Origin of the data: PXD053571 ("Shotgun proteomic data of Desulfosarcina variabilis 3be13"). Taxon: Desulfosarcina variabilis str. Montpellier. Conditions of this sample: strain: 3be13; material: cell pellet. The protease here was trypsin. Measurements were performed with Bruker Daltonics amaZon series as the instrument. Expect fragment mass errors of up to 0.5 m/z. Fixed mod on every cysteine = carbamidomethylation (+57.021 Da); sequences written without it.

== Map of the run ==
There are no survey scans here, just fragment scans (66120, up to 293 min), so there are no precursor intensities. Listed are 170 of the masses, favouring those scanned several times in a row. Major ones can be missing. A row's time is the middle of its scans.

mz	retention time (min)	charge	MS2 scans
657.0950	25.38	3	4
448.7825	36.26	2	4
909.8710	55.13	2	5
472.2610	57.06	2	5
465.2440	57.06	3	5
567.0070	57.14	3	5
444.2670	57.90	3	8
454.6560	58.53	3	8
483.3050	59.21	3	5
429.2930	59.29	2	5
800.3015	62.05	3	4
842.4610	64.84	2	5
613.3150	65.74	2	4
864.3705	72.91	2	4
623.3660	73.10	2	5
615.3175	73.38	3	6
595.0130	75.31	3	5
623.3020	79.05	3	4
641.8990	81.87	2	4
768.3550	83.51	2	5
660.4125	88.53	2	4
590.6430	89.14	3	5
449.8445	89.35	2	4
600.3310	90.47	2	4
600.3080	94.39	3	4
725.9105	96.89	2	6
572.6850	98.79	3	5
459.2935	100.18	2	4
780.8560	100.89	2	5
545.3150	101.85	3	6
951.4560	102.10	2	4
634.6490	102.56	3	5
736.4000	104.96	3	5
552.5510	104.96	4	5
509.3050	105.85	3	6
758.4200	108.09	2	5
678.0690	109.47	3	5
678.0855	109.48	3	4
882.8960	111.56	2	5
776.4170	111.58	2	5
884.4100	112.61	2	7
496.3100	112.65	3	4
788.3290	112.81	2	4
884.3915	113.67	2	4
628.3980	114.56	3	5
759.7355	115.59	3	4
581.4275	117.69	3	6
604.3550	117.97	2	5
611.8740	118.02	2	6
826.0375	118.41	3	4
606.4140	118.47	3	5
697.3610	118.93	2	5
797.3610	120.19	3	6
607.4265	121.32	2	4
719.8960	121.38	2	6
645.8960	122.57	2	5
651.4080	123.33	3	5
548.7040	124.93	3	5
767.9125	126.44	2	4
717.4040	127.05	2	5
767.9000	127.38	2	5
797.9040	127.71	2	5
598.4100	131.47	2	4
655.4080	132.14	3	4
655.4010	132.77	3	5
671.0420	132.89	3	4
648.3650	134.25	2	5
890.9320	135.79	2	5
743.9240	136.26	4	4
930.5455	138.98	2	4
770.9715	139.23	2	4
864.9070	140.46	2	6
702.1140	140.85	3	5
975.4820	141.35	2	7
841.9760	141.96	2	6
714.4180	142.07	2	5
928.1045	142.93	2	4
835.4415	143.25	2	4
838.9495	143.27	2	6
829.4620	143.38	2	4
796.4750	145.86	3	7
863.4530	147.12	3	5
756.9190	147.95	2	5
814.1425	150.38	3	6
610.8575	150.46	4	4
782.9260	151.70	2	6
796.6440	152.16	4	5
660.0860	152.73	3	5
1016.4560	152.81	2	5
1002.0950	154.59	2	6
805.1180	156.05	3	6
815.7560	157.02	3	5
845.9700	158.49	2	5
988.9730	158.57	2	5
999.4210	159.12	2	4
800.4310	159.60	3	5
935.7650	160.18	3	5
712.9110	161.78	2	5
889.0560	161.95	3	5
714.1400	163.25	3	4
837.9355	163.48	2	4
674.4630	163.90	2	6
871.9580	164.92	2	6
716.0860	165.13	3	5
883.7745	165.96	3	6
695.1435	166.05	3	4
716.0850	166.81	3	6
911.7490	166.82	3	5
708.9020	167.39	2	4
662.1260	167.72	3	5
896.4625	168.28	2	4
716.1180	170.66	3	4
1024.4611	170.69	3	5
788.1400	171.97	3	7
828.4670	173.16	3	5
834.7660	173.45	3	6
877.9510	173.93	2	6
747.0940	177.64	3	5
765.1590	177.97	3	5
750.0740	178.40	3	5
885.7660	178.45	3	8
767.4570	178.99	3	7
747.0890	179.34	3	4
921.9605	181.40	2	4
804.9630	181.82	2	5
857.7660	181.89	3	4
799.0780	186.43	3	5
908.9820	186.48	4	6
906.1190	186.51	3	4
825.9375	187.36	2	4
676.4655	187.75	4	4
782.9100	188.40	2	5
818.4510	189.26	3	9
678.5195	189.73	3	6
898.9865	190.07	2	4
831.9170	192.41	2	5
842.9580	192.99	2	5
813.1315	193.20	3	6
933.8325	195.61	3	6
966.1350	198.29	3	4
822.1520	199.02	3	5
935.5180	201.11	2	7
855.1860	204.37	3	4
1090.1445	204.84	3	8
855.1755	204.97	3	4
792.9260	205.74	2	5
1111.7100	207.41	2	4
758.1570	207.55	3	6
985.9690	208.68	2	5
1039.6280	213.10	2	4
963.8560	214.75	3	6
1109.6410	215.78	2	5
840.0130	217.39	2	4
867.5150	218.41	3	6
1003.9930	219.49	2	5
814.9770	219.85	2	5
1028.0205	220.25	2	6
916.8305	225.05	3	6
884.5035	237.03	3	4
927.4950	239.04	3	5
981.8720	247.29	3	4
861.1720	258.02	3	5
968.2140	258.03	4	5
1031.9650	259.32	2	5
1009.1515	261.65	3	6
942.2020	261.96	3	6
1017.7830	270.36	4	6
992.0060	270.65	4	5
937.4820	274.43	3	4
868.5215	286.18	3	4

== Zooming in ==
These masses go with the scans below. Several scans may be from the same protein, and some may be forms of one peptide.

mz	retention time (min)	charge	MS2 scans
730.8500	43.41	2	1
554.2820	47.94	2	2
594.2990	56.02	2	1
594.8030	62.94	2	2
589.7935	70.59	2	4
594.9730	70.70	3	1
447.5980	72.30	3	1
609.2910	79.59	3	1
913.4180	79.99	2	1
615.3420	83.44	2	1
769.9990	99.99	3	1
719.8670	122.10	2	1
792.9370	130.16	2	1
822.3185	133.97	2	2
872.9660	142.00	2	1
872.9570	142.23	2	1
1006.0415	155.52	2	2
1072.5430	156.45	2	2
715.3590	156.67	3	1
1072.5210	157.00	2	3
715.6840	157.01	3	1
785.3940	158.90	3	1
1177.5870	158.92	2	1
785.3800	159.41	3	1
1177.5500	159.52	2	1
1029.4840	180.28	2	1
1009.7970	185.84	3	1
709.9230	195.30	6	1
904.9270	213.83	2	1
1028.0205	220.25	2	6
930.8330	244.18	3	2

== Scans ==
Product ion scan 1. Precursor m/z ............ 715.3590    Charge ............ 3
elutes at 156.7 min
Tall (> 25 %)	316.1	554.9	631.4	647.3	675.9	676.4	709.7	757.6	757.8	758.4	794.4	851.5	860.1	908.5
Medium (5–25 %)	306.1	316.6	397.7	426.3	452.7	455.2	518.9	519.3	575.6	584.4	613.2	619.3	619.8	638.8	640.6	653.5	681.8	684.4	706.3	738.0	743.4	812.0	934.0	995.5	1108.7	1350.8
Rank 1: N[Deamidated]YFVEKNVIQGGYPLDMR
Estimated confidence: 55%
Not ruled out: NYFVEKN[Deamidated]VIQGGYPLDMR - 40%
The site of the modification is ambiguous.
Protein: sulfate adenylyltransferase (sat, A0A5K7Z5Z7, Desulfosarcina widdelii)
Peak labels, taking the likeliest candidate: 757.6 is b13^2 | 631.4 is y5 | 675.9 is b12^2 | 554.9 is b9^2 | 794.4 is y6 | 908.5 is y8 | 647.3 is b11^2 | 709.7 is precursor-H2O^3 | 851.5 is y7 | 860.1 is y15^2 | 518.9 is y9^2 | 681.8 is y12^2 | 619.3 is b10^2 | 995.5 is b8 | 575.6 is y10^2 | 426.3 is b3 | 397.7 is y6^2 | 1108.7 is b9 | 1350.8 is b12 | 934.0 is y16^2 | 306.1 is y2

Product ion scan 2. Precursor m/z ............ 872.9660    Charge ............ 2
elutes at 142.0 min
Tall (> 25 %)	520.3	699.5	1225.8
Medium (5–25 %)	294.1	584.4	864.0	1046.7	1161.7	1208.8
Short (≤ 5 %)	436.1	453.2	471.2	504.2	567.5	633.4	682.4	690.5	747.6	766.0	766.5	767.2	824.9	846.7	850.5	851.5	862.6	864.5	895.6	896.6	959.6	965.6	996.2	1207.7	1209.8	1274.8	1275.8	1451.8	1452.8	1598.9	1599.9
Rank 1: LTNAALDPVCGIPEFK
Estimated confidence: 99%
Protein: nitrate reductase (cytochrome) (DSCO28_32270, A0A5K7ZNA9, Desulfosarcina ovata)
Peak labels: 520.3 is y4 | 1225.8 is b12 | 699.5 is b7 | 1046.7 is y9 | 864.0 is precursor-H2O^2 | 1161.7 is y10 | 584.4 is b6 | 1208.8 is b12-NH3 | 294.1 is y2 | 850.5 is y7 | 895.6 is b9 | 682.4 is b7-NH3 | 1598.9 is b15 | 1274.8 is y11 | 471.2 is b5 | 1275.8 is y11 13C | 1209.8 is b12-NH3 13C | 633.4 is y5 | 567.5 is b6-NH3 | 1451.8 is b14 | 1207.7 is b12-H2O | 896.6 is b9 13C | 1599.9 is b15 13C | 766.0 is y14^2 | 453.2 is b5-H2O | 851.5 is y7 13C | 690.5 is y6

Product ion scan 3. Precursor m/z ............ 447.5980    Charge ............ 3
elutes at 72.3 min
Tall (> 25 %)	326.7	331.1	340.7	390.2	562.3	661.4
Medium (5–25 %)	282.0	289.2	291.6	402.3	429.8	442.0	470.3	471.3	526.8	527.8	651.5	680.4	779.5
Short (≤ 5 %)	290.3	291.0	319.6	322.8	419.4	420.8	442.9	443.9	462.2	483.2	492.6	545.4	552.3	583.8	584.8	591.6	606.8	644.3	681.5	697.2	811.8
Rank 1: KAGINPVVCINR
Estimated confidence: 99%
Protein: Formate--tetrahydrofolate ligase (fhs, A0A5K8A1M9, Desulfosarcina ovata)
Peak labels: 661.4 is y5 | 390.2 is b8^2 | 340.7 is b7^2 | 562.3 is y4 | 331.1 is y5^2 | 526.8 is b10^2 | 470.3 is b9^2 | 282.0 is y4^2 or b6-H2O^2 | 442.0 is precursor-H2O^3 | 680.4 is b7 | 291.6 is b6^2 | 779.5 is b8 | 402.3 is y3 | 289.2 is y2 | 681.5 is b7 13C | 583.8 is b11^2 | 606.8 is y11^2 | 644.3 is y5-NH3

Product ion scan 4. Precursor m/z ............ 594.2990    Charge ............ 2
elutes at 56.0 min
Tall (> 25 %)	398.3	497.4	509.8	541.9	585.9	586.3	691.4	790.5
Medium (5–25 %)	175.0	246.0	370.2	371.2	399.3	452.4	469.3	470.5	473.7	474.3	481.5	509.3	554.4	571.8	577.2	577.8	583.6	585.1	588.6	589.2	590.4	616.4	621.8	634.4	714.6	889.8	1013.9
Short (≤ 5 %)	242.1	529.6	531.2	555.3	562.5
Rank 1: GIAGVVGCNNAR
Estimated confidence: 99%
Protein: Carbon monoxide dehydrogenase (cooS_3, A0A5K7ZYT8, Desulfosarcina ovata)
Peak labels: 691.4 is y6 | 790.5 is y7 | 497.4 is b6 | 398.3 is b5 | 509.3 is y10^2 | 634.4 is y5 | 554.4 is b7 | 370.2 is a5 | 474.3 is y4 | 714.6 is b8 | 616.4 is y5-H2O | 555.3 is b7 13C | 242.1 is b3

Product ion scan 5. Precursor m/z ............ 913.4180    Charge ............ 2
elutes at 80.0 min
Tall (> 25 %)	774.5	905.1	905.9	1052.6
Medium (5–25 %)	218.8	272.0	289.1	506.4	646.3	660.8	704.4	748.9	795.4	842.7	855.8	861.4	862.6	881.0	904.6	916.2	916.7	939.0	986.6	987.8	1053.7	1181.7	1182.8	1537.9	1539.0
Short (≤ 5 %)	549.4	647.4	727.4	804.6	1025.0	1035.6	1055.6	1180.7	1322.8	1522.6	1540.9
Rank 1: AFISSGYNPDKPMENR
Estimated confidence: 98%
Protein: Dissimilatory sulfite reductase beta subunit (dsrB, Q93QV1, Desulfosarcina variabilis)
Peak labels: 774.5 is y6 | 1052.6 is b10 | 1053.7 is b10 13C | 289.1 is y2 | 986.6 is y8 | 904.6 is precursor-H2O^2 | 646.3 is y5 | 704.4 is y12^2 | 1537.9 is b14 | 660.8 is y11^2 | 506.4 is b5 | 1539.0 is b14 13C | 804.6 is y14^2 | 549.4 is y4 | 1180.7 is b11 | 647.4 is y5 13C | 1035.6 is b10-NH3

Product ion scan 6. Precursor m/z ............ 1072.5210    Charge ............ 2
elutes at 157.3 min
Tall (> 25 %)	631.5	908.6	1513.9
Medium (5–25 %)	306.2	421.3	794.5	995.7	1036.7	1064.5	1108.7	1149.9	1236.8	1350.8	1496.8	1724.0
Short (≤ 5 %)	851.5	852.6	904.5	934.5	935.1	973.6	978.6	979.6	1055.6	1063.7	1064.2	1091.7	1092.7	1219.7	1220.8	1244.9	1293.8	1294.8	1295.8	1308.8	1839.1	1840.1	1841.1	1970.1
Rank 1: N[Deamidated]YFVEQNVIQGGYPLDMR
Estimated confidence: 55%
Not ruled out: NYFVEQN[Deamidated]VIQGGYPLDMR - 25%; NYFVEQ[Deamidated]NVIQGGYPLDMR - 10%
Protein: a variant or close relative of sulfate adenylyltransferase (sat, A0A5K7Z5Z7, Desulfosarcina widdelii)
Peak labels, taking the likeliest candidate: 631.5 is y5 | 1513.9 is b13 | 908.6 is y8 | 1236.8 is b10 | 1036.7 is y9 | 794.5 is y6 | 1149.9 is y10 | 1496.8 is b13-NH3 | 1108.7 is b9 | 1350.8 is b12 | 1724.0 is b15 | 306.2 is y2 | 995.7 is b8 | 421.3 is y3 | 1063.7 is precursor-H2O^2 | 851.5 is y7 | 1091.7 is b9-NH3 | 1839.1 is b16 | 1840.1 is b16 13C | 852.6 is y7 13C | 1293.8 is b11 | 1219.7 is b10-NH3 | 1294.8 is b11 13C | 978.6 is b8-NH3 | 1220.8 is b10-NH3 13C | 1970.1 is b17

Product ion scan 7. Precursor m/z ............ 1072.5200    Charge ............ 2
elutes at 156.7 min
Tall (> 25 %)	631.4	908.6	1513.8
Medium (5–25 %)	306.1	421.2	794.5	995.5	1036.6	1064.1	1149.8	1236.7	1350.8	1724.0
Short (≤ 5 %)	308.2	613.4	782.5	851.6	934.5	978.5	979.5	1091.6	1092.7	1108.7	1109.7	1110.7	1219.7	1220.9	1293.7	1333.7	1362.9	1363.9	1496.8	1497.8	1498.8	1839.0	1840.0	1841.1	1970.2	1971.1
Rank 1: N[Deamidated]YFVEQNVIQGGYPLDMR
Estimated confidence: 70%
Not ruled out: NYFVEQ[Deamidated]NVIQGGYPLDMR - 10%; NYFVEQN[Deamidated]VIQGGYPLDMR - 10%
Protein: a variant or close relative of sulfate adenylyltransferase (sat, A0A5K7Z5Z7, Desulfosarcina widdelii)
Peak labels, taking the likeliest candidate: 631.4 is y5 | 1513.8 is b13 | 908.6 is y8 | 1236.7 is b10 | 1036.6 is y9 | 794.5 is y6 | 1149.8 is y10 | 1350.8 is b12 | 1724.0 is b15 | 995.5 is b8 | 421.2 is y3 | 306.1 is y2 | 1108.7 is b9 | 851.6 is y7 | 1839.0 is b16 | 1109.7 is b9 13C | 1496.8 is b13-NH3 | 1091.6 is b9-NH3 | 1840.0 is b16 13C | 1293.7 is b11 | 1092.7 is b9-NH3 13C | 978.5 is b8-NH3 | 613.4 is y5-H2O | 1219.7 is b10-NH3 | 782.5 is b6

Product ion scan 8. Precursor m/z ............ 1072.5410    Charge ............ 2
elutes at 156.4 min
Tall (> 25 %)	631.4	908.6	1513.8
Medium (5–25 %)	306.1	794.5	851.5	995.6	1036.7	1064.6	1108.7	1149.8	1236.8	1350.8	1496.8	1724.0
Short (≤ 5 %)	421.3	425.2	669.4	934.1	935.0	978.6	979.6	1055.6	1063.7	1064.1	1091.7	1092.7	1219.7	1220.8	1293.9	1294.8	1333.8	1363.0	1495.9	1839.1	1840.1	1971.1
Rank 1: no peptide assigned

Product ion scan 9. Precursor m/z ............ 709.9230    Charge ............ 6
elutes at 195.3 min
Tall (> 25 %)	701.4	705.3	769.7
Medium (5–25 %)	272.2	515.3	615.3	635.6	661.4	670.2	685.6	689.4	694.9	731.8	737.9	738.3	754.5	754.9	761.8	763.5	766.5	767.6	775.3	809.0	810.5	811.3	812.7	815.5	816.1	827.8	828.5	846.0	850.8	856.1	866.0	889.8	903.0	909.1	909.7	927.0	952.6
Rank 1: unidentified

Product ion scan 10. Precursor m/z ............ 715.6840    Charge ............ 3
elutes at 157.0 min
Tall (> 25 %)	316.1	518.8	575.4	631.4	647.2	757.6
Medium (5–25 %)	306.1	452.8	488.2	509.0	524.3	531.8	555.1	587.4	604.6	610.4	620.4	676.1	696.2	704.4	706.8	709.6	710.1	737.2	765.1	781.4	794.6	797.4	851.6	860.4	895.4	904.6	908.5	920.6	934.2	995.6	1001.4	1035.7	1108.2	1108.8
Rank 1: NYFVEQN[Deamidated]VIQGGYPLDMR with an M+1 precursor
Estimated confidence: 80%
Not ruled out: NYFVEQ[Deamidated]NVIQGGYPLDMR with an M+1 precursor - 5%
Protein: a variant or close relative of sulfate adenylyltransferase (sat, A0A5K7Z5Z7, Desulfosarcina widdelii)
Peak labels, taking the likeliest candidate: 757.6 is b13^2 | 631.4 is y5 | 575.4 is y10^2 | 316.1 is y5^2 | 518.8 is y9^2 | 647.2 is b11^2 | 995.6 is b8 | 676.1 is b12^2 | 794.6 is y6 | 555.1 is b9^2 | 851.6 is y7 | 908.5 is y8 | 1108.8 is b9 | 860.4 is y15^2 | 524.3 is b4 | 781.4 is b6 | 709.6 is precursor-H2O^3 | 934.2 is y16^2 | 306.1 is y2

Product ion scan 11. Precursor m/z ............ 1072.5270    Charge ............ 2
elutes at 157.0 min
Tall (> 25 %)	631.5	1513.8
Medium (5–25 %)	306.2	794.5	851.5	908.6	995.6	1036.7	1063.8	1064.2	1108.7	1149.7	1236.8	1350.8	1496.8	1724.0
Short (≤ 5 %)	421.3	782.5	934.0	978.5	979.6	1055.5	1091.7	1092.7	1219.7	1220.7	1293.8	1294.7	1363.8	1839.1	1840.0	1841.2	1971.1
Rank 1: NYFVEKN[Deamidated]VIQGGYPLDMR
Estimated confidence: 55%
Not ruled out: N[Deamidated]YFVEKNVIQGGYPLDMR - 10%
The site of the modification is ambiguous.
Protein: sulfate adenylyltransferase (sat, A0A5K7Z5Z7, Desulfosarcina widdelii), if the peptide is right
Peak labels, taking the likeliest candidate: 631.5 is y5 | 1513.8 is b13 | 908.6 is y8 | 1236.8 is b10 | 1350.8 is b12 | 1036.7 is y9 | 794.5 is y6 | 1149.7 is y10 | 1063.8 is precursor-H2O^2 | 1496.8 is b13-NH3 | 1724.0 is b15 | 306.2 is y2 | 1108.7 is b9 | 995.6 is b8 | 851.5 is y7 | 421.3 is y3 | 1091.7 is b9-NH3 | 1840.0 is b16 13C | 934.0 is y16^2 | 1363.8 is y12 | 1293.8 is b11 | 1839.1 is b16 | 1219.7 is b10-NH3 | 1220.7 is b10-NH3 13C | 1294.7 is b11 13C | 978.5 is b8-NH3 | 1092.7 is b9-NH3 13C

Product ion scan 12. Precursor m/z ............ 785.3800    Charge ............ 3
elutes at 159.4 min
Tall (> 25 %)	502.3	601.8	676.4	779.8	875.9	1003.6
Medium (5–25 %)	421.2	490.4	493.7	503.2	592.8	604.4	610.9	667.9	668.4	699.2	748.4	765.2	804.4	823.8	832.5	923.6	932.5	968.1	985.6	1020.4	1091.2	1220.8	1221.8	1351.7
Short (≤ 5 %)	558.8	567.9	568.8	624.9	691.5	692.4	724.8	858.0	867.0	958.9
Rank 1: FLCPCAGTISLMPGTGSNPAFR
Estimated confidence: 90%
Protein: Formate--tetrahydrofolate ligase (fhs, A0A5K8A1M9, Desulfosarcina ovata)
Peak labels: 779.8 is precursor-H2O^3 | 676.4 is b12^2 | 1003.6 is y10 | 601.8 is b11-H2O^2 | 875.9 is b17^2 | 502.3 is y10^2 | 610.9 is b11^2 | 1351.7 is b12 | 490.4 is y4 | 832.5 is b16^2 or y8-NH3 | 667.9 is y13^2 | 748.4 is y7 | 604.4 is y5 | 985.6 is y10-H2O | 421.2 is b3 | 1020.4 is b9 | 867.0 is b17-H2O^2 | 567.9 is y11^2 | 558.8 is y11-H2O^2 | 691.5 is y6

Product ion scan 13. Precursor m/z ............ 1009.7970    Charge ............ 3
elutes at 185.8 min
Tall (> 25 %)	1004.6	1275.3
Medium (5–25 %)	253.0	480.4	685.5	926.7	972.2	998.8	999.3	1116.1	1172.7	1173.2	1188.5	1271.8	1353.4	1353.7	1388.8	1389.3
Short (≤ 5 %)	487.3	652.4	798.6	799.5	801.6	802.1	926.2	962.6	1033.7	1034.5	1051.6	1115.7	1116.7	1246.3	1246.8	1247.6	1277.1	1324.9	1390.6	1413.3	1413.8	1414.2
Rank 1: DHAGVGDFYGMFEAQTIFDKIPTPEGGK
Estimated confidence: 90%
Protein: sulfate adenylyltransferase (sat, A0A5K7Z5Z7, Desulfosarcina widdelii)
Peak labels: 1188.5 is y21^2 or y11 | 480.4 is b5 | 685.5 is y7 | 926.7 is y9 | 253.0 is b2 | 1246.3 is y22^2 | 1051.6 is b19^2 | 652.4 is b7 | 962.6 is b9 | 798.6 is y8 | 487.3 is y5 | 1033.7 is y19^2 | 926.2 is y26^3 | 801.6 is y15^2

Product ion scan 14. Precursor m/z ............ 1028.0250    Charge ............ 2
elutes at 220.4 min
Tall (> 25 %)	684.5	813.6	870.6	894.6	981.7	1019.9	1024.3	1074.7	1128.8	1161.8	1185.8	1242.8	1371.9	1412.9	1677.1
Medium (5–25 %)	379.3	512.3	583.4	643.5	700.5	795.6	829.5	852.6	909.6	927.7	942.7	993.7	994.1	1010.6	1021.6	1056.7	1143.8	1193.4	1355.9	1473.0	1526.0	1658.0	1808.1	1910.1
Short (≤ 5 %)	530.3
Rank 1: GDLIMIGIGGFSPLTGFMTK
Estimated confidence: 65%
Not ruled out: GDLIMIGIGGFSPITGFMTK - 30%
The sequence fits with Ile and with Leu.
Protein: sulfate adenylyltransferase (sat, A0A5K7Z5Z7, Desulfosarcina widdelii)
Peak labels, taking the likeliest candidate: 1074.7 is b11 | 981.7 is y9 | 894.6 is y8 | 1161.8 is b12 | 1242.8 is y12 | 1185.8 is y11 | 813.6 is b8 | 1128.8 is y10 | 870.6 is b9 | 1677.1 is b17 | 684.5 is y6 | 1412.9 is y14 | 1371.9 is b14 | 1056.7 is b11-H2O | 583.4 is y5 | 643.5 is b6 | 1473.0 is b15 | 379.3 is y3 | 1808.1 is b18 | 1143.8 is b12-H2O | 927.7 is b10 | 795.6 is b8-H2O | 700.5 is b7 | 852.6 is b9-H2O | 1526.0 is y15 | 1355.9 is y13 | 909.6 is b10-H2O | 512.3 is b5-H2O | 530.3 is b5

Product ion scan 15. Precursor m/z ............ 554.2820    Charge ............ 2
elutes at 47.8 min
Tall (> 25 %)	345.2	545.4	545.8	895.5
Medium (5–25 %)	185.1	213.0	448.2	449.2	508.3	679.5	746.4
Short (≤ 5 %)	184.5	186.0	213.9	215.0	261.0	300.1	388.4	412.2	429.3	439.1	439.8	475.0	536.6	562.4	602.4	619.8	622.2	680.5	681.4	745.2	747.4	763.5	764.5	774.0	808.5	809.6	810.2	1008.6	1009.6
Rank 1: VLSEGNYPTK
Estimated confidence: 99%
Protein: sulfate adenylyltransferase (sat, A0A5K7Z5Z7, Desulfosarcina widdelii)
Peak labels: 545.4 is precursor-H2O^2 | 895.5 is y8 | 345.2 is y3 | 213.0 is b2 | 185.1 is a2 | 746.4 is b7-NH3 | 679.5 is y6 | 448.2 is y8^2 | 508.3 is y4 | 300.1 is b3 | 747.4 is b7-NH3 13C | 680.5 is y6 13C | 763.5 is b7 | 429.3 is b4 | 622.2 is y5 | 808.5 is y7 | 412.2 is b4-NH3 | 1008.6 is y9 | 764.5 is b7 13C

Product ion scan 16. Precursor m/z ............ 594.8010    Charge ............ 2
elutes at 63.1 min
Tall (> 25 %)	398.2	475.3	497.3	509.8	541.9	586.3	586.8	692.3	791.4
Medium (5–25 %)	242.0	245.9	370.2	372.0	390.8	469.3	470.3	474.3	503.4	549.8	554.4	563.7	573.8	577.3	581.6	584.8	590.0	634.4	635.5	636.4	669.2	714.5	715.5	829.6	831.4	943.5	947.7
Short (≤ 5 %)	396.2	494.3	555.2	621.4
Relative to scan 4, the neutral mass is about 1.00 Da heavier. Recurring here: scan 4's b3, b5, b6, b7, b8 and y10^2.
Rank 1: GIAGVVGCNN[Deamidated]AR
Estimated confidence: 60%
Not ruled out: GIAGVVGCN[Deamidated]NAR - 35%
The site of the modification is ambiguous.
Protein: Carbon monoxide dehydrogenase (cooS_3, A0A5K7ZYT8, Desulfosarcina ovata)
Peak labels, taking the likeliest candidate: 692.3 is y6 | 791.4 is y7 | 398.2 is b5 | 497.3 is b6 | 509.8 is y10^2 | 475.3 is y4 | 554.4 is b7 | 635.5 is y5 | 245.9 is y2 | 474.3 is y9^2 | 714.5 is b8 | 469.3 is a6 | 370.2 is a5 | 636.4 is y5 13C | 242.0 is b3 | 947.7 is y9 | 943.5 is b10 | 555.2 is b7 13C | 396.2 is y7^2

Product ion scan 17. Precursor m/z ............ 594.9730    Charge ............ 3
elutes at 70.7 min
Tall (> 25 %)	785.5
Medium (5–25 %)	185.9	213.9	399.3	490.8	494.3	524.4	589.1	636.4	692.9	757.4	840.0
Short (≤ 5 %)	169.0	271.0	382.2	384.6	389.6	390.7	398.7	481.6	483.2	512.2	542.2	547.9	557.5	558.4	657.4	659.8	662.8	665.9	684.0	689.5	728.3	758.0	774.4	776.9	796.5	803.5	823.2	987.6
Rank 1: NVGGALRQPSGGPTMNVK
Estimated confidence: 99%
Protein: Formate--tetrahydrofolate ligase (fhs, A0A5K8A1M9, Desulfosarcina ovata)
Peak labels: 785.5 is y16^2 | 589.1 is precursor-H2O^3 | 636.4 is y12^2 | 692.9 is y13^2 | 213.9 is b2 | 490.8 is b10^2 | 494.3 is y10^2 or b6-H2O | 399.3 is b5 | 796.5 is b8 | 547.9 is b12^2 | 987.6 is y10 | 558.4 is y11^2 | 271.0 is b3 | 382.2 is b5-NH3 | 684.0 is y13-H2O^2 | 803.5 is y8 | 512.2 is b6 | 398.7 is b8^2

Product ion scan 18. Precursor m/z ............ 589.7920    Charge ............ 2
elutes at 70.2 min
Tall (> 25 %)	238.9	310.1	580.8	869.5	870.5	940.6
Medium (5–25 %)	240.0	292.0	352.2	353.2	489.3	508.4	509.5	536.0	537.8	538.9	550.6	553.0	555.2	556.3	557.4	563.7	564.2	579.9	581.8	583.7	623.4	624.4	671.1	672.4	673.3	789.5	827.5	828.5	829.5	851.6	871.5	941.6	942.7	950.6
Rank 1: THIGVDMDYK
Estimated confidence: 95%
Protein: Carbon monoxide dehydrogenase (cooS_3, A0A5K7ZYT8, Desulfosarcina ovata)
Peak labels: 310.1 is y2 | 869.5 is b8 | 940.6 is y8 | 580.8 is precursor-H2O^2 | 870.5 is b8 13C | 238.9 is b2 | 352.2 is b3 | 827.5 is y7 | 941.6 is y8 13C | 851.6 is b8-H2O | 508.4 is b5 | 556.3 is y4 | 623.4 is b6 | 353.2 is b3 13C

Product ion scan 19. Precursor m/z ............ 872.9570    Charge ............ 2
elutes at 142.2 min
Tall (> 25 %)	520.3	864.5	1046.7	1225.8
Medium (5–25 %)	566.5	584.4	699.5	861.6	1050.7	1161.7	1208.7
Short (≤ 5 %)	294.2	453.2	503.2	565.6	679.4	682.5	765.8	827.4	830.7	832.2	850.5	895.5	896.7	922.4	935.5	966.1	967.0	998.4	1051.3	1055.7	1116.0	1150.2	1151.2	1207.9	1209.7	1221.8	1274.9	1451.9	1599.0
The same precursor as scan 2 and at about the same time. Recurring here: scan 2's b12, b14, b15, y4, y7, y9, y10 and y11.
Rank 1: LTNAALDPVCGIPEFK
Estimated confidence: 99%
Protein: nitrate reductase (cytochrome) (DSCO28_32270, A0A5K7ZNA9, Desulfosarcina ovata)
Peak labels: 520.3 is y4 | 1225.8 is b12 | 1046.7 is y9 | 699.5 is b7 | 1161.7 is y10 | 584.4 is b6 | 1208.7 is b12-NH3 | 566.5 is b6-H2O | 850.5 is y7 | 682.5 is b7-NH3 | 1274.9 is y11 | 1451.9 is b14 | 1055.7 is b10 | 1599.0 is b15 | 1209.7 is b12-NH3 13C | 1207.9 is b12-H2O

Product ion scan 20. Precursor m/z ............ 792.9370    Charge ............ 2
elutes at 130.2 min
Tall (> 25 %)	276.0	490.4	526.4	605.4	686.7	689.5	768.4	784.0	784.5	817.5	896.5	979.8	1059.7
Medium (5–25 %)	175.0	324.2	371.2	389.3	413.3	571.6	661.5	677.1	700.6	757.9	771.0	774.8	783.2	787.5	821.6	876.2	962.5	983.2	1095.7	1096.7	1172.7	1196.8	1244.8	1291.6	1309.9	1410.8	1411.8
Rank 1: LVEALYQYDTLTR
Estimated confidence: 99%
Protein: ATPase (DSCW_35320, A0A5K7Z5X6, Desulfosarcina widdelii)
Peak labels: 784.0 is precursor-H2O^2 | 1059.7 is y8 | 768.4 is y6 | 896.5 is y7 | 686.7 is y11^2 | 490.4 is y4 | 689.5 is b6 | 605.4 is y5 | 817.5 is b7 | 526.4 is b5 | 1309.9 is b11 | 1196.8 is b10 | 1095.7 is b9 | 1172.7 is y9 | 962.5 is b8-H2O | 175.0 is y1 | 413.3 is b4 | 389.3 is y3 | 324.2 is b3-H2O | 1410.8 is b12 | 371.2 is y3-H2O | 661.5 is a6

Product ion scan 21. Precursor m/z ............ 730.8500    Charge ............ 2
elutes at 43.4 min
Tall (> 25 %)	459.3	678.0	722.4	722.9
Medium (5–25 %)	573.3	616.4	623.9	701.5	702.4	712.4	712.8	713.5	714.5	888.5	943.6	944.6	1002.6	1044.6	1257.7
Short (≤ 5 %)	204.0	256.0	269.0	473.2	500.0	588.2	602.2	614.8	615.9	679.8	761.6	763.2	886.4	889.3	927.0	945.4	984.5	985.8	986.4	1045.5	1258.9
Rank 1: ITAMTGGQQNPGTGK
Estimated confidence: 99%
Protein: Indolepyruvate oxidoreductase subunit IorA (iorA-1_1, A0A5K7ZRB4, Desulfosarcina ovata)
Peak labels: 459.3 is y5 | 1002.6 is b10 | 573.3 is y6 | 701.5 is y7 | 1257.7 is b13 | 943.6 is y10 | 623.9 is y13^2 | 888.5 is b9 | 1044.6 is y11 | 886.4 is y9 | 1045.5 is y11 13C | 204.0 is y2 | 588.2 is y12^2 | 984.5 is b10-H2O

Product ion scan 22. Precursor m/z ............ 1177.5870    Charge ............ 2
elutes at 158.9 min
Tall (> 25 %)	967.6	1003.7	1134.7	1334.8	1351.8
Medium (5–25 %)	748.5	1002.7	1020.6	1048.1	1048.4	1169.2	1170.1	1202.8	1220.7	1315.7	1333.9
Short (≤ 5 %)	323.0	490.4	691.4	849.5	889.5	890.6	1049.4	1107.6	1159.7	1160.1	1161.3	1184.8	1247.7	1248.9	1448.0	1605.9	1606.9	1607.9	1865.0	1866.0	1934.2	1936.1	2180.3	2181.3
Same neutral mass as scan 12, in a different charge state and at about the same time. Shared peaks include scan 12's b9, b12, y6, y7 and y10.
Rank 1: FLCPCAGTISLMPGTGSNPAFR
Estimated confidence: 99%
Protein: Formate--tetrahydrofolate ligase (fhs, A0A5K8A1M9, Desulfosarcina ovata)
Peak labels: 1003.7 is y10 | 1351.8 is b12 | 967.6 is y19^2 | 1334.8 is y13 | 1134.7 is y11 | 1020.6 is b9 | 1220.7 is b11 | 1202.8 is b11-H2O | 1333.9 is b12-H2O | 748.5 is y7 | 1002.7 is b9-H2O | 1606.9 is b15 | 691.4 is y6 | 1607.9 is b15 13C | 1865.0 is b18 | 1866.0 is b18 13C | 849.5 is y8 | 1107.6 is b10 | 1605.9 is y16

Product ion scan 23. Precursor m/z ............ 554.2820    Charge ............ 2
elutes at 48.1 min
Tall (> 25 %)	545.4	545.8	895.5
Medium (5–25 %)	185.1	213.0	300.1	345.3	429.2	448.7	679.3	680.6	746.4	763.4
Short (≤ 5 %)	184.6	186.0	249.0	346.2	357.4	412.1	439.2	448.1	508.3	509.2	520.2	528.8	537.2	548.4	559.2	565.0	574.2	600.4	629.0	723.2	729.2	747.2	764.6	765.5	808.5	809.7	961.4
Same precursor as scan 15 and at about the same time. Recurring here: scan 15's b4, b7, y3, y4, y6, y7, y8 and y8^2.
Rank 1: VLSEGNYPTK
Estimated confidence: 99%
Protein: sulfate adenylyltransferase (sat, A0A5K7Z5Z7, Desulfosarcina widdelii)
Peak labels: 545.4 is precursor-H2O^2 | 895.5 is y8 | 213.0 is b2 | 345.3 is y3 | 679.3 is y6 | 448.7 is y8^2 | 763.4 is b7 | 185.1 is a2 | 429.2 is b4 | 746.4 is b7-NH3 | 300.1 is b3 | 508.3 is y4 | 808.5 is y7 | 600.4 is b6 | 747.2 is b7-NH3 13C | 809.7 is y7 13C | 961.4 is b9

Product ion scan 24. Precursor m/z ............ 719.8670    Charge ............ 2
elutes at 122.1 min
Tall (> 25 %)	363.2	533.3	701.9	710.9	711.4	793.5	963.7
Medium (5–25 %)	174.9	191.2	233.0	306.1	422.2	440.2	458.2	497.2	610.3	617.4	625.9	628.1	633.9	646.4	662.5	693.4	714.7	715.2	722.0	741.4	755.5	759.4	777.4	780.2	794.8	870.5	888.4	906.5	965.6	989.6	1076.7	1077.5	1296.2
Rank 1: STTSVGLMEGLGMR
Estimated confidence: 99%
Protein: Formate--tetrahydrofolate ligase (fhs, A0A5K8A1M9, Desulfosarcina ovata)
Peak labels: 793.5 is y7 | 710.9 is precursor-H2O^2 | 533.3 is y5 or b6 | 363.2 is y3 | 963.7 is y9 or b10 | 906.5 is y8 or b9 | 777.4 is b8 | 458.2 is b5-H2O or y4-H2O | 759.4 is b8-H2O | 306.1 is y2 | 1076.7 is b11 | 888.4 is b9-H2O or y8-H2O | 662.5 is y6 | 625.9 is y12^2 | 174.9 is y1 | 646.4 is b7 | 1077.5 is b11 13C

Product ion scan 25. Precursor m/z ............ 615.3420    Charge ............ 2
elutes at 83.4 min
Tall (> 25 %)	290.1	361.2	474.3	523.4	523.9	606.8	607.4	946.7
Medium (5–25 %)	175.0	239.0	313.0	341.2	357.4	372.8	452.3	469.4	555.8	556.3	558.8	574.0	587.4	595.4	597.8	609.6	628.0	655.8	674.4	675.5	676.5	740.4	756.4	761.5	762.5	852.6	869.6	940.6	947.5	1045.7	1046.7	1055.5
Rank 1: IAVGQSSIIADR
Estimated confidence: 99%
Protein: Formate--tetrahydrofolate ligase (fhs, A0A5K8A1M9, Desulfosarcina ovata)
Peak labels: 523.4 is y10^2 | 474.3 is y4 | 361.2 is y3 | 606.8 is precursor-H2O^2 | 946.7 is y9 | 290.1 is y2 | 947.5 is y9 13C | 674.4 is y6 | 761.5 is y7 | 869.6 is b9 | 469.4 is b5 | 940.6 is b10 | 452.3 is b5-NH3 | 341.2 is b4 | 558.8 is y11^2 | 556.3 is b6 | 587.4 is y5 | 762.5 is y7 13C | 852.6 is b9-NH3 | 756.4 is b8 | 1045.7 is y10 | 1055.5 is b11

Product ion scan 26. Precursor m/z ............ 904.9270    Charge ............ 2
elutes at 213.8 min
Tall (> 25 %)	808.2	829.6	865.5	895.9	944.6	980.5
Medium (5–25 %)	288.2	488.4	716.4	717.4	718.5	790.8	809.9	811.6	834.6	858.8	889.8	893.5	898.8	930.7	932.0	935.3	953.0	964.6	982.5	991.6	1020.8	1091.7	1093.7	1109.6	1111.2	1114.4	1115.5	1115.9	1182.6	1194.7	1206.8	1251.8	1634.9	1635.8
Rank 1: VEMGWIIDFCAQALR
Estimated confidence: 99%
Protein: Formate--tetrahydrofolate ligase (fhs, A0A5K8A1M9, Desulfosarcina ovata)
Peak labels: 895.9 is precursor-H2O^2 | 980.5 is y8 | 944.6 is b8 | 829.6 is b7 | 865.5 is y7 | 1093.7 is y9 | 1206.8 is y10 | 1251.8 is b10 | 1634.9 is b14 | 718.5 is y6 | 716.4 is b6 | 1091.7 is b9 | 811.6 is b7-H2O

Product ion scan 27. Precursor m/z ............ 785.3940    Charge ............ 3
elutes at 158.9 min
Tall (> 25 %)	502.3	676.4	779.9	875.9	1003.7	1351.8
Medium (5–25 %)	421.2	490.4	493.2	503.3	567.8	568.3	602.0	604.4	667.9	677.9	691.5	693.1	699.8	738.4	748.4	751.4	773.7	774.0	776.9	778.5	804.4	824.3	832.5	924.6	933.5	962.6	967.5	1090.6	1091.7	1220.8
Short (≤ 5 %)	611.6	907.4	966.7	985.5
Same neutral mass as scan 22, in a different charge state and at about the same time. The peaks in common include that scan's b11, b12, y6, y7, y10 and y19^2.
Rank 1: FLCPCAGTISLMPGTGSNPAFR
Estimated confidence: 90%
Protein: Formate--tetrahydrofolate ligase (fhs, A0A5K8A1M9, Desulfosarcina ovata)
Peak labels: 875.9 is b17^2 | 676.4 is b12^2 | 1003.7 is y10 | 502.3 is y10^2 | 1351.8 is b12 | 832.5 is b16^2 or y8-NH3 | 748.4 is y7 | 1220.8 is b11 | 490.4 is y4 | 421.2 is b3 | 967.5 is y19^2 | 567.8 is y11^2 | 691.5 is y6 | 1090.6 is b21^2 | 604.4 is y5 | 602.0 is b11-H2O^2 | 778.5 is a7 | 985.5 is y10-H2O | 907.4 is b8

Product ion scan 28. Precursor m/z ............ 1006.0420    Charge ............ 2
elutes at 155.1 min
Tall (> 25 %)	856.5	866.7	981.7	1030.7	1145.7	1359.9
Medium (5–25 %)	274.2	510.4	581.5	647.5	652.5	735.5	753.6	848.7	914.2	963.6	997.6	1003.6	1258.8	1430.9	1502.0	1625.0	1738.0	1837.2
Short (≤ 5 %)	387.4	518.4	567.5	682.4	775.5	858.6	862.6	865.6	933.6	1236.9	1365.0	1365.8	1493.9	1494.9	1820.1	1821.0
Rank 1: LADPIAATIDPASQQ[Deamidated]MIVR
Estimated confidence: 80%
Not ruled out: LADPIAATIDPASQ[Deamidated]QMIVR - 20%
The site of the modification is ambiguous.
Protein: Carbon monoxide dehydrogenase (cooS_3, A0A5K7ZYT8, Desulfosarcina ovata)
Peak labels, taking the likeliest candidate: 1145.7 is y10 | 866.7 is b9 | 1030.7 is y9 | 981.7 is b10 | 856.5 is y16^2 | 1359.9 is y12 | 848.7 is b9-H2O | 652.5 is b7 | 1837.2 is b18 | 1258.8 is y11 | 914.2 is y17^2 | 753.6 is b8 | 1738.0 is b17 | 1430.9 is y13 | 581.5 is b6 | 274.2 is y2 | 1625.0 is b16 | 1502.0 is y14 | 647.5 is y5 | 735.5 is b8-H2O | 963.6 is b10-H2O | 510.4 is b5 | 387.4 is y3 | 862.6 is y7 | 518.4 is y4 | 1365.0 is b14 | 1236.9 is b13 | 775.5 is y6 | 1821.0 is b18-NH3 13C | 1820.1 is b18-NH3 | 933.6 is y8 | 1493.9 is b15

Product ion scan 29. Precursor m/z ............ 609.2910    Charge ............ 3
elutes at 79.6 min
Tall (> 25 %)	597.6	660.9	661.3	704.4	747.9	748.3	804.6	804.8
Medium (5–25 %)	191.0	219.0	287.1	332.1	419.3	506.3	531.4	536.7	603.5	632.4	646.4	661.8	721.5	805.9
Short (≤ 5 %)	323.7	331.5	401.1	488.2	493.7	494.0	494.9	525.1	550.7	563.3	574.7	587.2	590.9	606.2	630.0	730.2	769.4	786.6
Same neutral mass as scan 5, in a different charge state and at about the same time. Recurring here: scan 5's b5, y5, y11^2, y12^2 and y14^2.
Rank 1: AFISSGYNPDKPMENR
Estimated confidence: 99%
Protein: Dissimilatory sulfite reductase beta subunit (dsrB, Q93QV1, Desulfosarcina variabilis)
Peak labels: 748.3 is y13^2 | 804.6 is y14^2 | 704.4 is y12^2 | 660.9 is y11^2 | 536.7 is y14^3 | 219.0 is b2 | 603.5 is precursor-H2O^3 | 332.1 is b3 | 632.4 is y10^2 | 646.4 is y5 | 506.3 is b5 | 419.3 is b4 | 550.7 is y9^2 | 769.4 is b14^2 | 494.0 is y8^2 | 590.9 is b11^2 | 563.3 is b6

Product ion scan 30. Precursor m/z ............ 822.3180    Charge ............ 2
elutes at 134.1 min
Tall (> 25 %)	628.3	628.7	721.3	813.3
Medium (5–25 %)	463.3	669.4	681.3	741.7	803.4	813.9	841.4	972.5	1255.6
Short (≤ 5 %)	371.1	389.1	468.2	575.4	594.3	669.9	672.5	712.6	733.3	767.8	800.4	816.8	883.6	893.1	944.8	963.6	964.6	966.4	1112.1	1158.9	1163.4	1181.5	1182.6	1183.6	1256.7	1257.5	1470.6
Rank 1: SDWPWMCSMCQR
Estimated confidence: 99%
Protein: Oxidoreductase (DSCO28_12570, A0A5K7ZII2, Desulfosarcina ovata)
Peak labels: 721.3 is y10^2 | 628.3 is y9^2 | 813.3 is precursor-H2O^2 | 803.4 is b6 | 681.3 is y5 | 841.4 is y6 | 463.3 is y3 | 972.5 is y7 | 1255.6 is y9 | 963.6 is b7 | 389.1 is b3 | 672.5 is b5 | 594.3 is y4 | 1256.7 is y9 13C | 371.1 is b3-H2O | 964.6 is b7 13C | 468.2 is b4-H2O | 1181.5 is b9 | 1163.4 is b9-H2O

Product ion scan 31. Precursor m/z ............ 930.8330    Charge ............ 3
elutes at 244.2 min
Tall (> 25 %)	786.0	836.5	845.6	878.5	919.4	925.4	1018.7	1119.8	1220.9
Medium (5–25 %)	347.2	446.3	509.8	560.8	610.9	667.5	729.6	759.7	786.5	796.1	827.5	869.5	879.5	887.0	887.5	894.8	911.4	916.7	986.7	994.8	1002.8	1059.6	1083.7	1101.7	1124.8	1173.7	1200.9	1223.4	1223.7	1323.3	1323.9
Rank 1: TDITLEELSVVADAITTPYQAIVEAK
Estimated confidence: 90%
Protein: a variant or close relative of Dehydrogenase (DSCO28_67890, A0A5K8A110, Desulfosarcina ovata)
Peak labels: 836.5 is b16^2 | 1018.7 is y9 | 1119.8 is y10 | 845.6 is y16^2 | 786.0 is b15^2 | 1220.9 is y11 | 796.1 is y15^2 | 1101.7 is b10 | 1083.7 is b10-H2O | 347.2 is y3 | 827.5 is b16-H2O^2 | 887.0 is b17^2 | 667.5 is y12^2 | 1200.9 is b11 | 610.9 is y11^2 | 1002.8 is b9 | 729.6 is b14^2 | 1059.6 is y20^2 | 446.3 is y4

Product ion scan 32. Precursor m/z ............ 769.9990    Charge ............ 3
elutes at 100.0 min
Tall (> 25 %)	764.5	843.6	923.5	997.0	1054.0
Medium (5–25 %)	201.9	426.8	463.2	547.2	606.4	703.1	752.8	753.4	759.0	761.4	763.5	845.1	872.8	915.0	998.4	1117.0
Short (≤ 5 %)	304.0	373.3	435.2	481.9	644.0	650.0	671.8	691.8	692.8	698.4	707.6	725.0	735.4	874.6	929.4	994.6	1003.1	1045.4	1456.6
Rank 1: SNNFCCGGGGGFLQSGFKEER
Estimated confidence: 90%
Protein: Oxidoreductase (DSCO28_12570, A0A5K7ZII2, Desulfosarcina ovata)
Peak labels: 923.5 is y17^2 | 1054.0 is y19^2 | 997.0 is y18^2 | 843.6 is y16^2 | 703.1 is y19^3 | 463.2 is b4 | 763.5 is y15^2 or b15-H2O^2 | 426.8 is y7^2 | 547.2 is y9^2 | 201.9 is b2 | 1003.1 is b19^2 | 435.2 is a4 | 1456.6 is b14 | 929.4 is b18-H2O^2 | 874.6 is b17^2 | 304.0 is y2

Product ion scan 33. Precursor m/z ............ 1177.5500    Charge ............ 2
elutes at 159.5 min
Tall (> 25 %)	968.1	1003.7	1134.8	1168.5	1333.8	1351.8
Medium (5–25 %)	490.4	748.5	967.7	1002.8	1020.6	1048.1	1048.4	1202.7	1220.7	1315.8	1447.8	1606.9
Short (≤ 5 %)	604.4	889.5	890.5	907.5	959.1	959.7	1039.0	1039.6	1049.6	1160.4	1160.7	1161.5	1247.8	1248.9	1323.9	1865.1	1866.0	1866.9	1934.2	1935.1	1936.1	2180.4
Same neutral mass as scan 12, at another charge and at about the same time. The peaks in common include that scan's b9, b12, y5, y7 and y10.
Rank 1: FLCPCAGTISLMPGTGSNPAFR
Estimated confidence: 90%
Protein: Formate--tetrahydrofolate ligase (fhs, A0A5K8A1M9, Desulfosarcina ovata)
Peak labels: 1003.7 is y10 | 1333.8 is b12-H2O | 1351.8 is b12 | 1134.8 is y11 | 1168.5 is precursor-H2O^2 | 967.7 is y19^2 | 1220.7 is b11 | 1202.7 is b11-H2O | 1020.6 is b9 | 748.5 is y7 | 1447.8 is y14 | 1606.9 is b15 | 1002.8 is b9-H2O | 1247.8 is y12 | 907.5 is b8 | 1248.9 is y12 13C | 604.4 is y5

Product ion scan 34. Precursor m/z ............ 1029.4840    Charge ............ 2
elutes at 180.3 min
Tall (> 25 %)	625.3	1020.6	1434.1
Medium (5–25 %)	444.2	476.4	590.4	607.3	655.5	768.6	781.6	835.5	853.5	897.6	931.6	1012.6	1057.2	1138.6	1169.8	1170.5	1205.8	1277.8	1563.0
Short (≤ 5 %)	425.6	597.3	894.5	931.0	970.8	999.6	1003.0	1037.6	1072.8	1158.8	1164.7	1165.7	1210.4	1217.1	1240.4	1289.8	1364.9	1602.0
Rank 1: YTCAEPMPTLISFALESK
Estimated confidence: 99%
Protein: Elongation factor G (fusA-1, A0A5K7ZQZ7, Desulfosarcina ovata)
Peak labels: 1434.1 is y13 | 1020.6 is precursor-H2O^2 | 625.3 is b5 | 1205.8 is y11 | 607.3 is b5-H2O | 897.6 is y16^2 | 781.6 is y7 | 853.5 is b7 | 1277.8 is b11 | 835.5 is b7-H2O | 1563.0 is y14 | 476.4 is y4 | 597.3 is a5 | 1164.7 is b10 | 1364.9 is b12

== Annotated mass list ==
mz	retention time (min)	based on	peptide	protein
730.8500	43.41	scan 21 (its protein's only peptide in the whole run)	ITAMTGGQQNPGTGK	Indolepyruvate oxidoreductase subunit IorA (A0A5K7ZRB4) (rests on one peptide)
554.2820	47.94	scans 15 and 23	VLSEGNYPTK	sat
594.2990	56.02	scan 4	GIAGVVGCNNAR	Carbon monoxide dehydrogenase (A0A5K7ZYT8)
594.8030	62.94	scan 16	GIAGVVGCNN[Deamidated]AR (site uncertain)	Carbon monoxide dehydrogenase (A0A5K7ZYT8)
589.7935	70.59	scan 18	THIGVDMDYK	Carbon monoxide dehydrogenase (A0A5K7ZYT8)
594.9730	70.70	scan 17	NVGGALRQPSGGPTMNVK	fhs
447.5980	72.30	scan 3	KAGINPVVCINR	fhs
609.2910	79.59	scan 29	AFISSGYNPDKPMENR	dsrB
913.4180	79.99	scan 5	AFISSGYNPDKPMENR	dsrB
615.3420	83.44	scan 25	IAVGQSSIIADR	fhs
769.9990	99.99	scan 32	SNNFCCGGGGGFLQSGFKEER	Oxidoreductase (A0A5K7ZII2)
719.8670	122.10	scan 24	STTSVGLMEGLGMR	fhs
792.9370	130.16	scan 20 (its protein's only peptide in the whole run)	LVEALYQYDTLTR	ATPase (A0A5K7Z5X6) (rests on one peptide)
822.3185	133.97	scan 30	SDWPWMCSMCQR	Oxidoreductase (A0A5K7ZII2)
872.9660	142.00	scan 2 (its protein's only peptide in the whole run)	LTNAALDPVCGIPEFK	nitrate reductase (cytochrome) (A0A5K7ZNA9) (rests on one peptide)
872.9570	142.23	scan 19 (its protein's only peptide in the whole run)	LTNAALDPVCGIPEFK	nitrate reductase (cytochrome) (A0A5K7ZNA9) (rests on one peptide)
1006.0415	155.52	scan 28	LADPIAATIDPASQQ[Deamidated]MIVR (site uncertain)	Carbon monoxide dehydrogenase (A0A5K7ZYT8)
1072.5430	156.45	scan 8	unknown	-
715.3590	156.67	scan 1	N[Deamidated]YFVEKNVIQGGYPLDMR (site uncertain)	sat
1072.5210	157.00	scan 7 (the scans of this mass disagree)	N[Deamidated]YFVEQNVIQGGYPLDMR (uncertain)	a variant or close relative of sat
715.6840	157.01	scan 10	NYFVEQN[Deamidated]VIQGGYPLDMR with an M+1 precursor (uncertain)	a variant or close relative of sat
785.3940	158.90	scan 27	FLCPCAGTISLMPGTGSNPAFR	fhs
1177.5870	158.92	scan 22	FLCPCAGTISLMPGTGSNPAFR	fhs
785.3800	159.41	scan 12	FLCPCAGTISLMPGTGSNPAFR	fhs
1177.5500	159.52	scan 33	FLCPCAGTISLMPGTGSNPAFR	fhs
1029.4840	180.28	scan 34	YTCAEPMPTLISFALESK	fusA-1
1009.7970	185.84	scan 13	DHAGVGDFYGMFEAQTIFDKIPTPEGGK	sat
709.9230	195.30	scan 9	unknown	-
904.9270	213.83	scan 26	VEMGWIIDFCAQALR	fhs
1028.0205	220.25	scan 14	GDLIMIGIGGFSPLTGFMTK (I or L uncertain)	sat
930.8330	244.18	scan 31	TDITLEELSVVADAITTPYQAIVEAK	a variant or close relative of Dehydrogenase (A0A5K8A110)

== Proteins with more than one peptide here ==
- Scans 1, 6, 7, 10, 13, 14, 15 and 23: 5 peptides of sulfate adenylyltransferase (sat, A0A5K7Z5Z7, Desulfosarcina widdelii) or of its close relatives. Scan 11 may belong here too.
- Scans 3, 12, 17, 22, 24, 25, 26, 27 and 33: 6 peptides of Formate--tetrahydrofolate ligase (fhs, A0A5K8A1M9, Desulfosarcina ovata). These scans cover residues 80-93, 96-113, 183-197, 297-308, 399-410 and 551-572 of its 587 residues.
- Scans 4, 16, 18 and 28: 3 peptides of Carbon monoxide dehydrogenase (cooS_3, A0A5K7ZYT8, Desulfosarcina ovata). These scans cover residues 20-38, 227-236 and 472-483 of its 680 residues.
- Scans 30 and 32: 2 peptides of Oxidoreductase (DSCO28_12570, A0A5K7ZII2, Desulfosarcina ovata). These scans cover residues 71-82 and 338-358 of its 439 residues.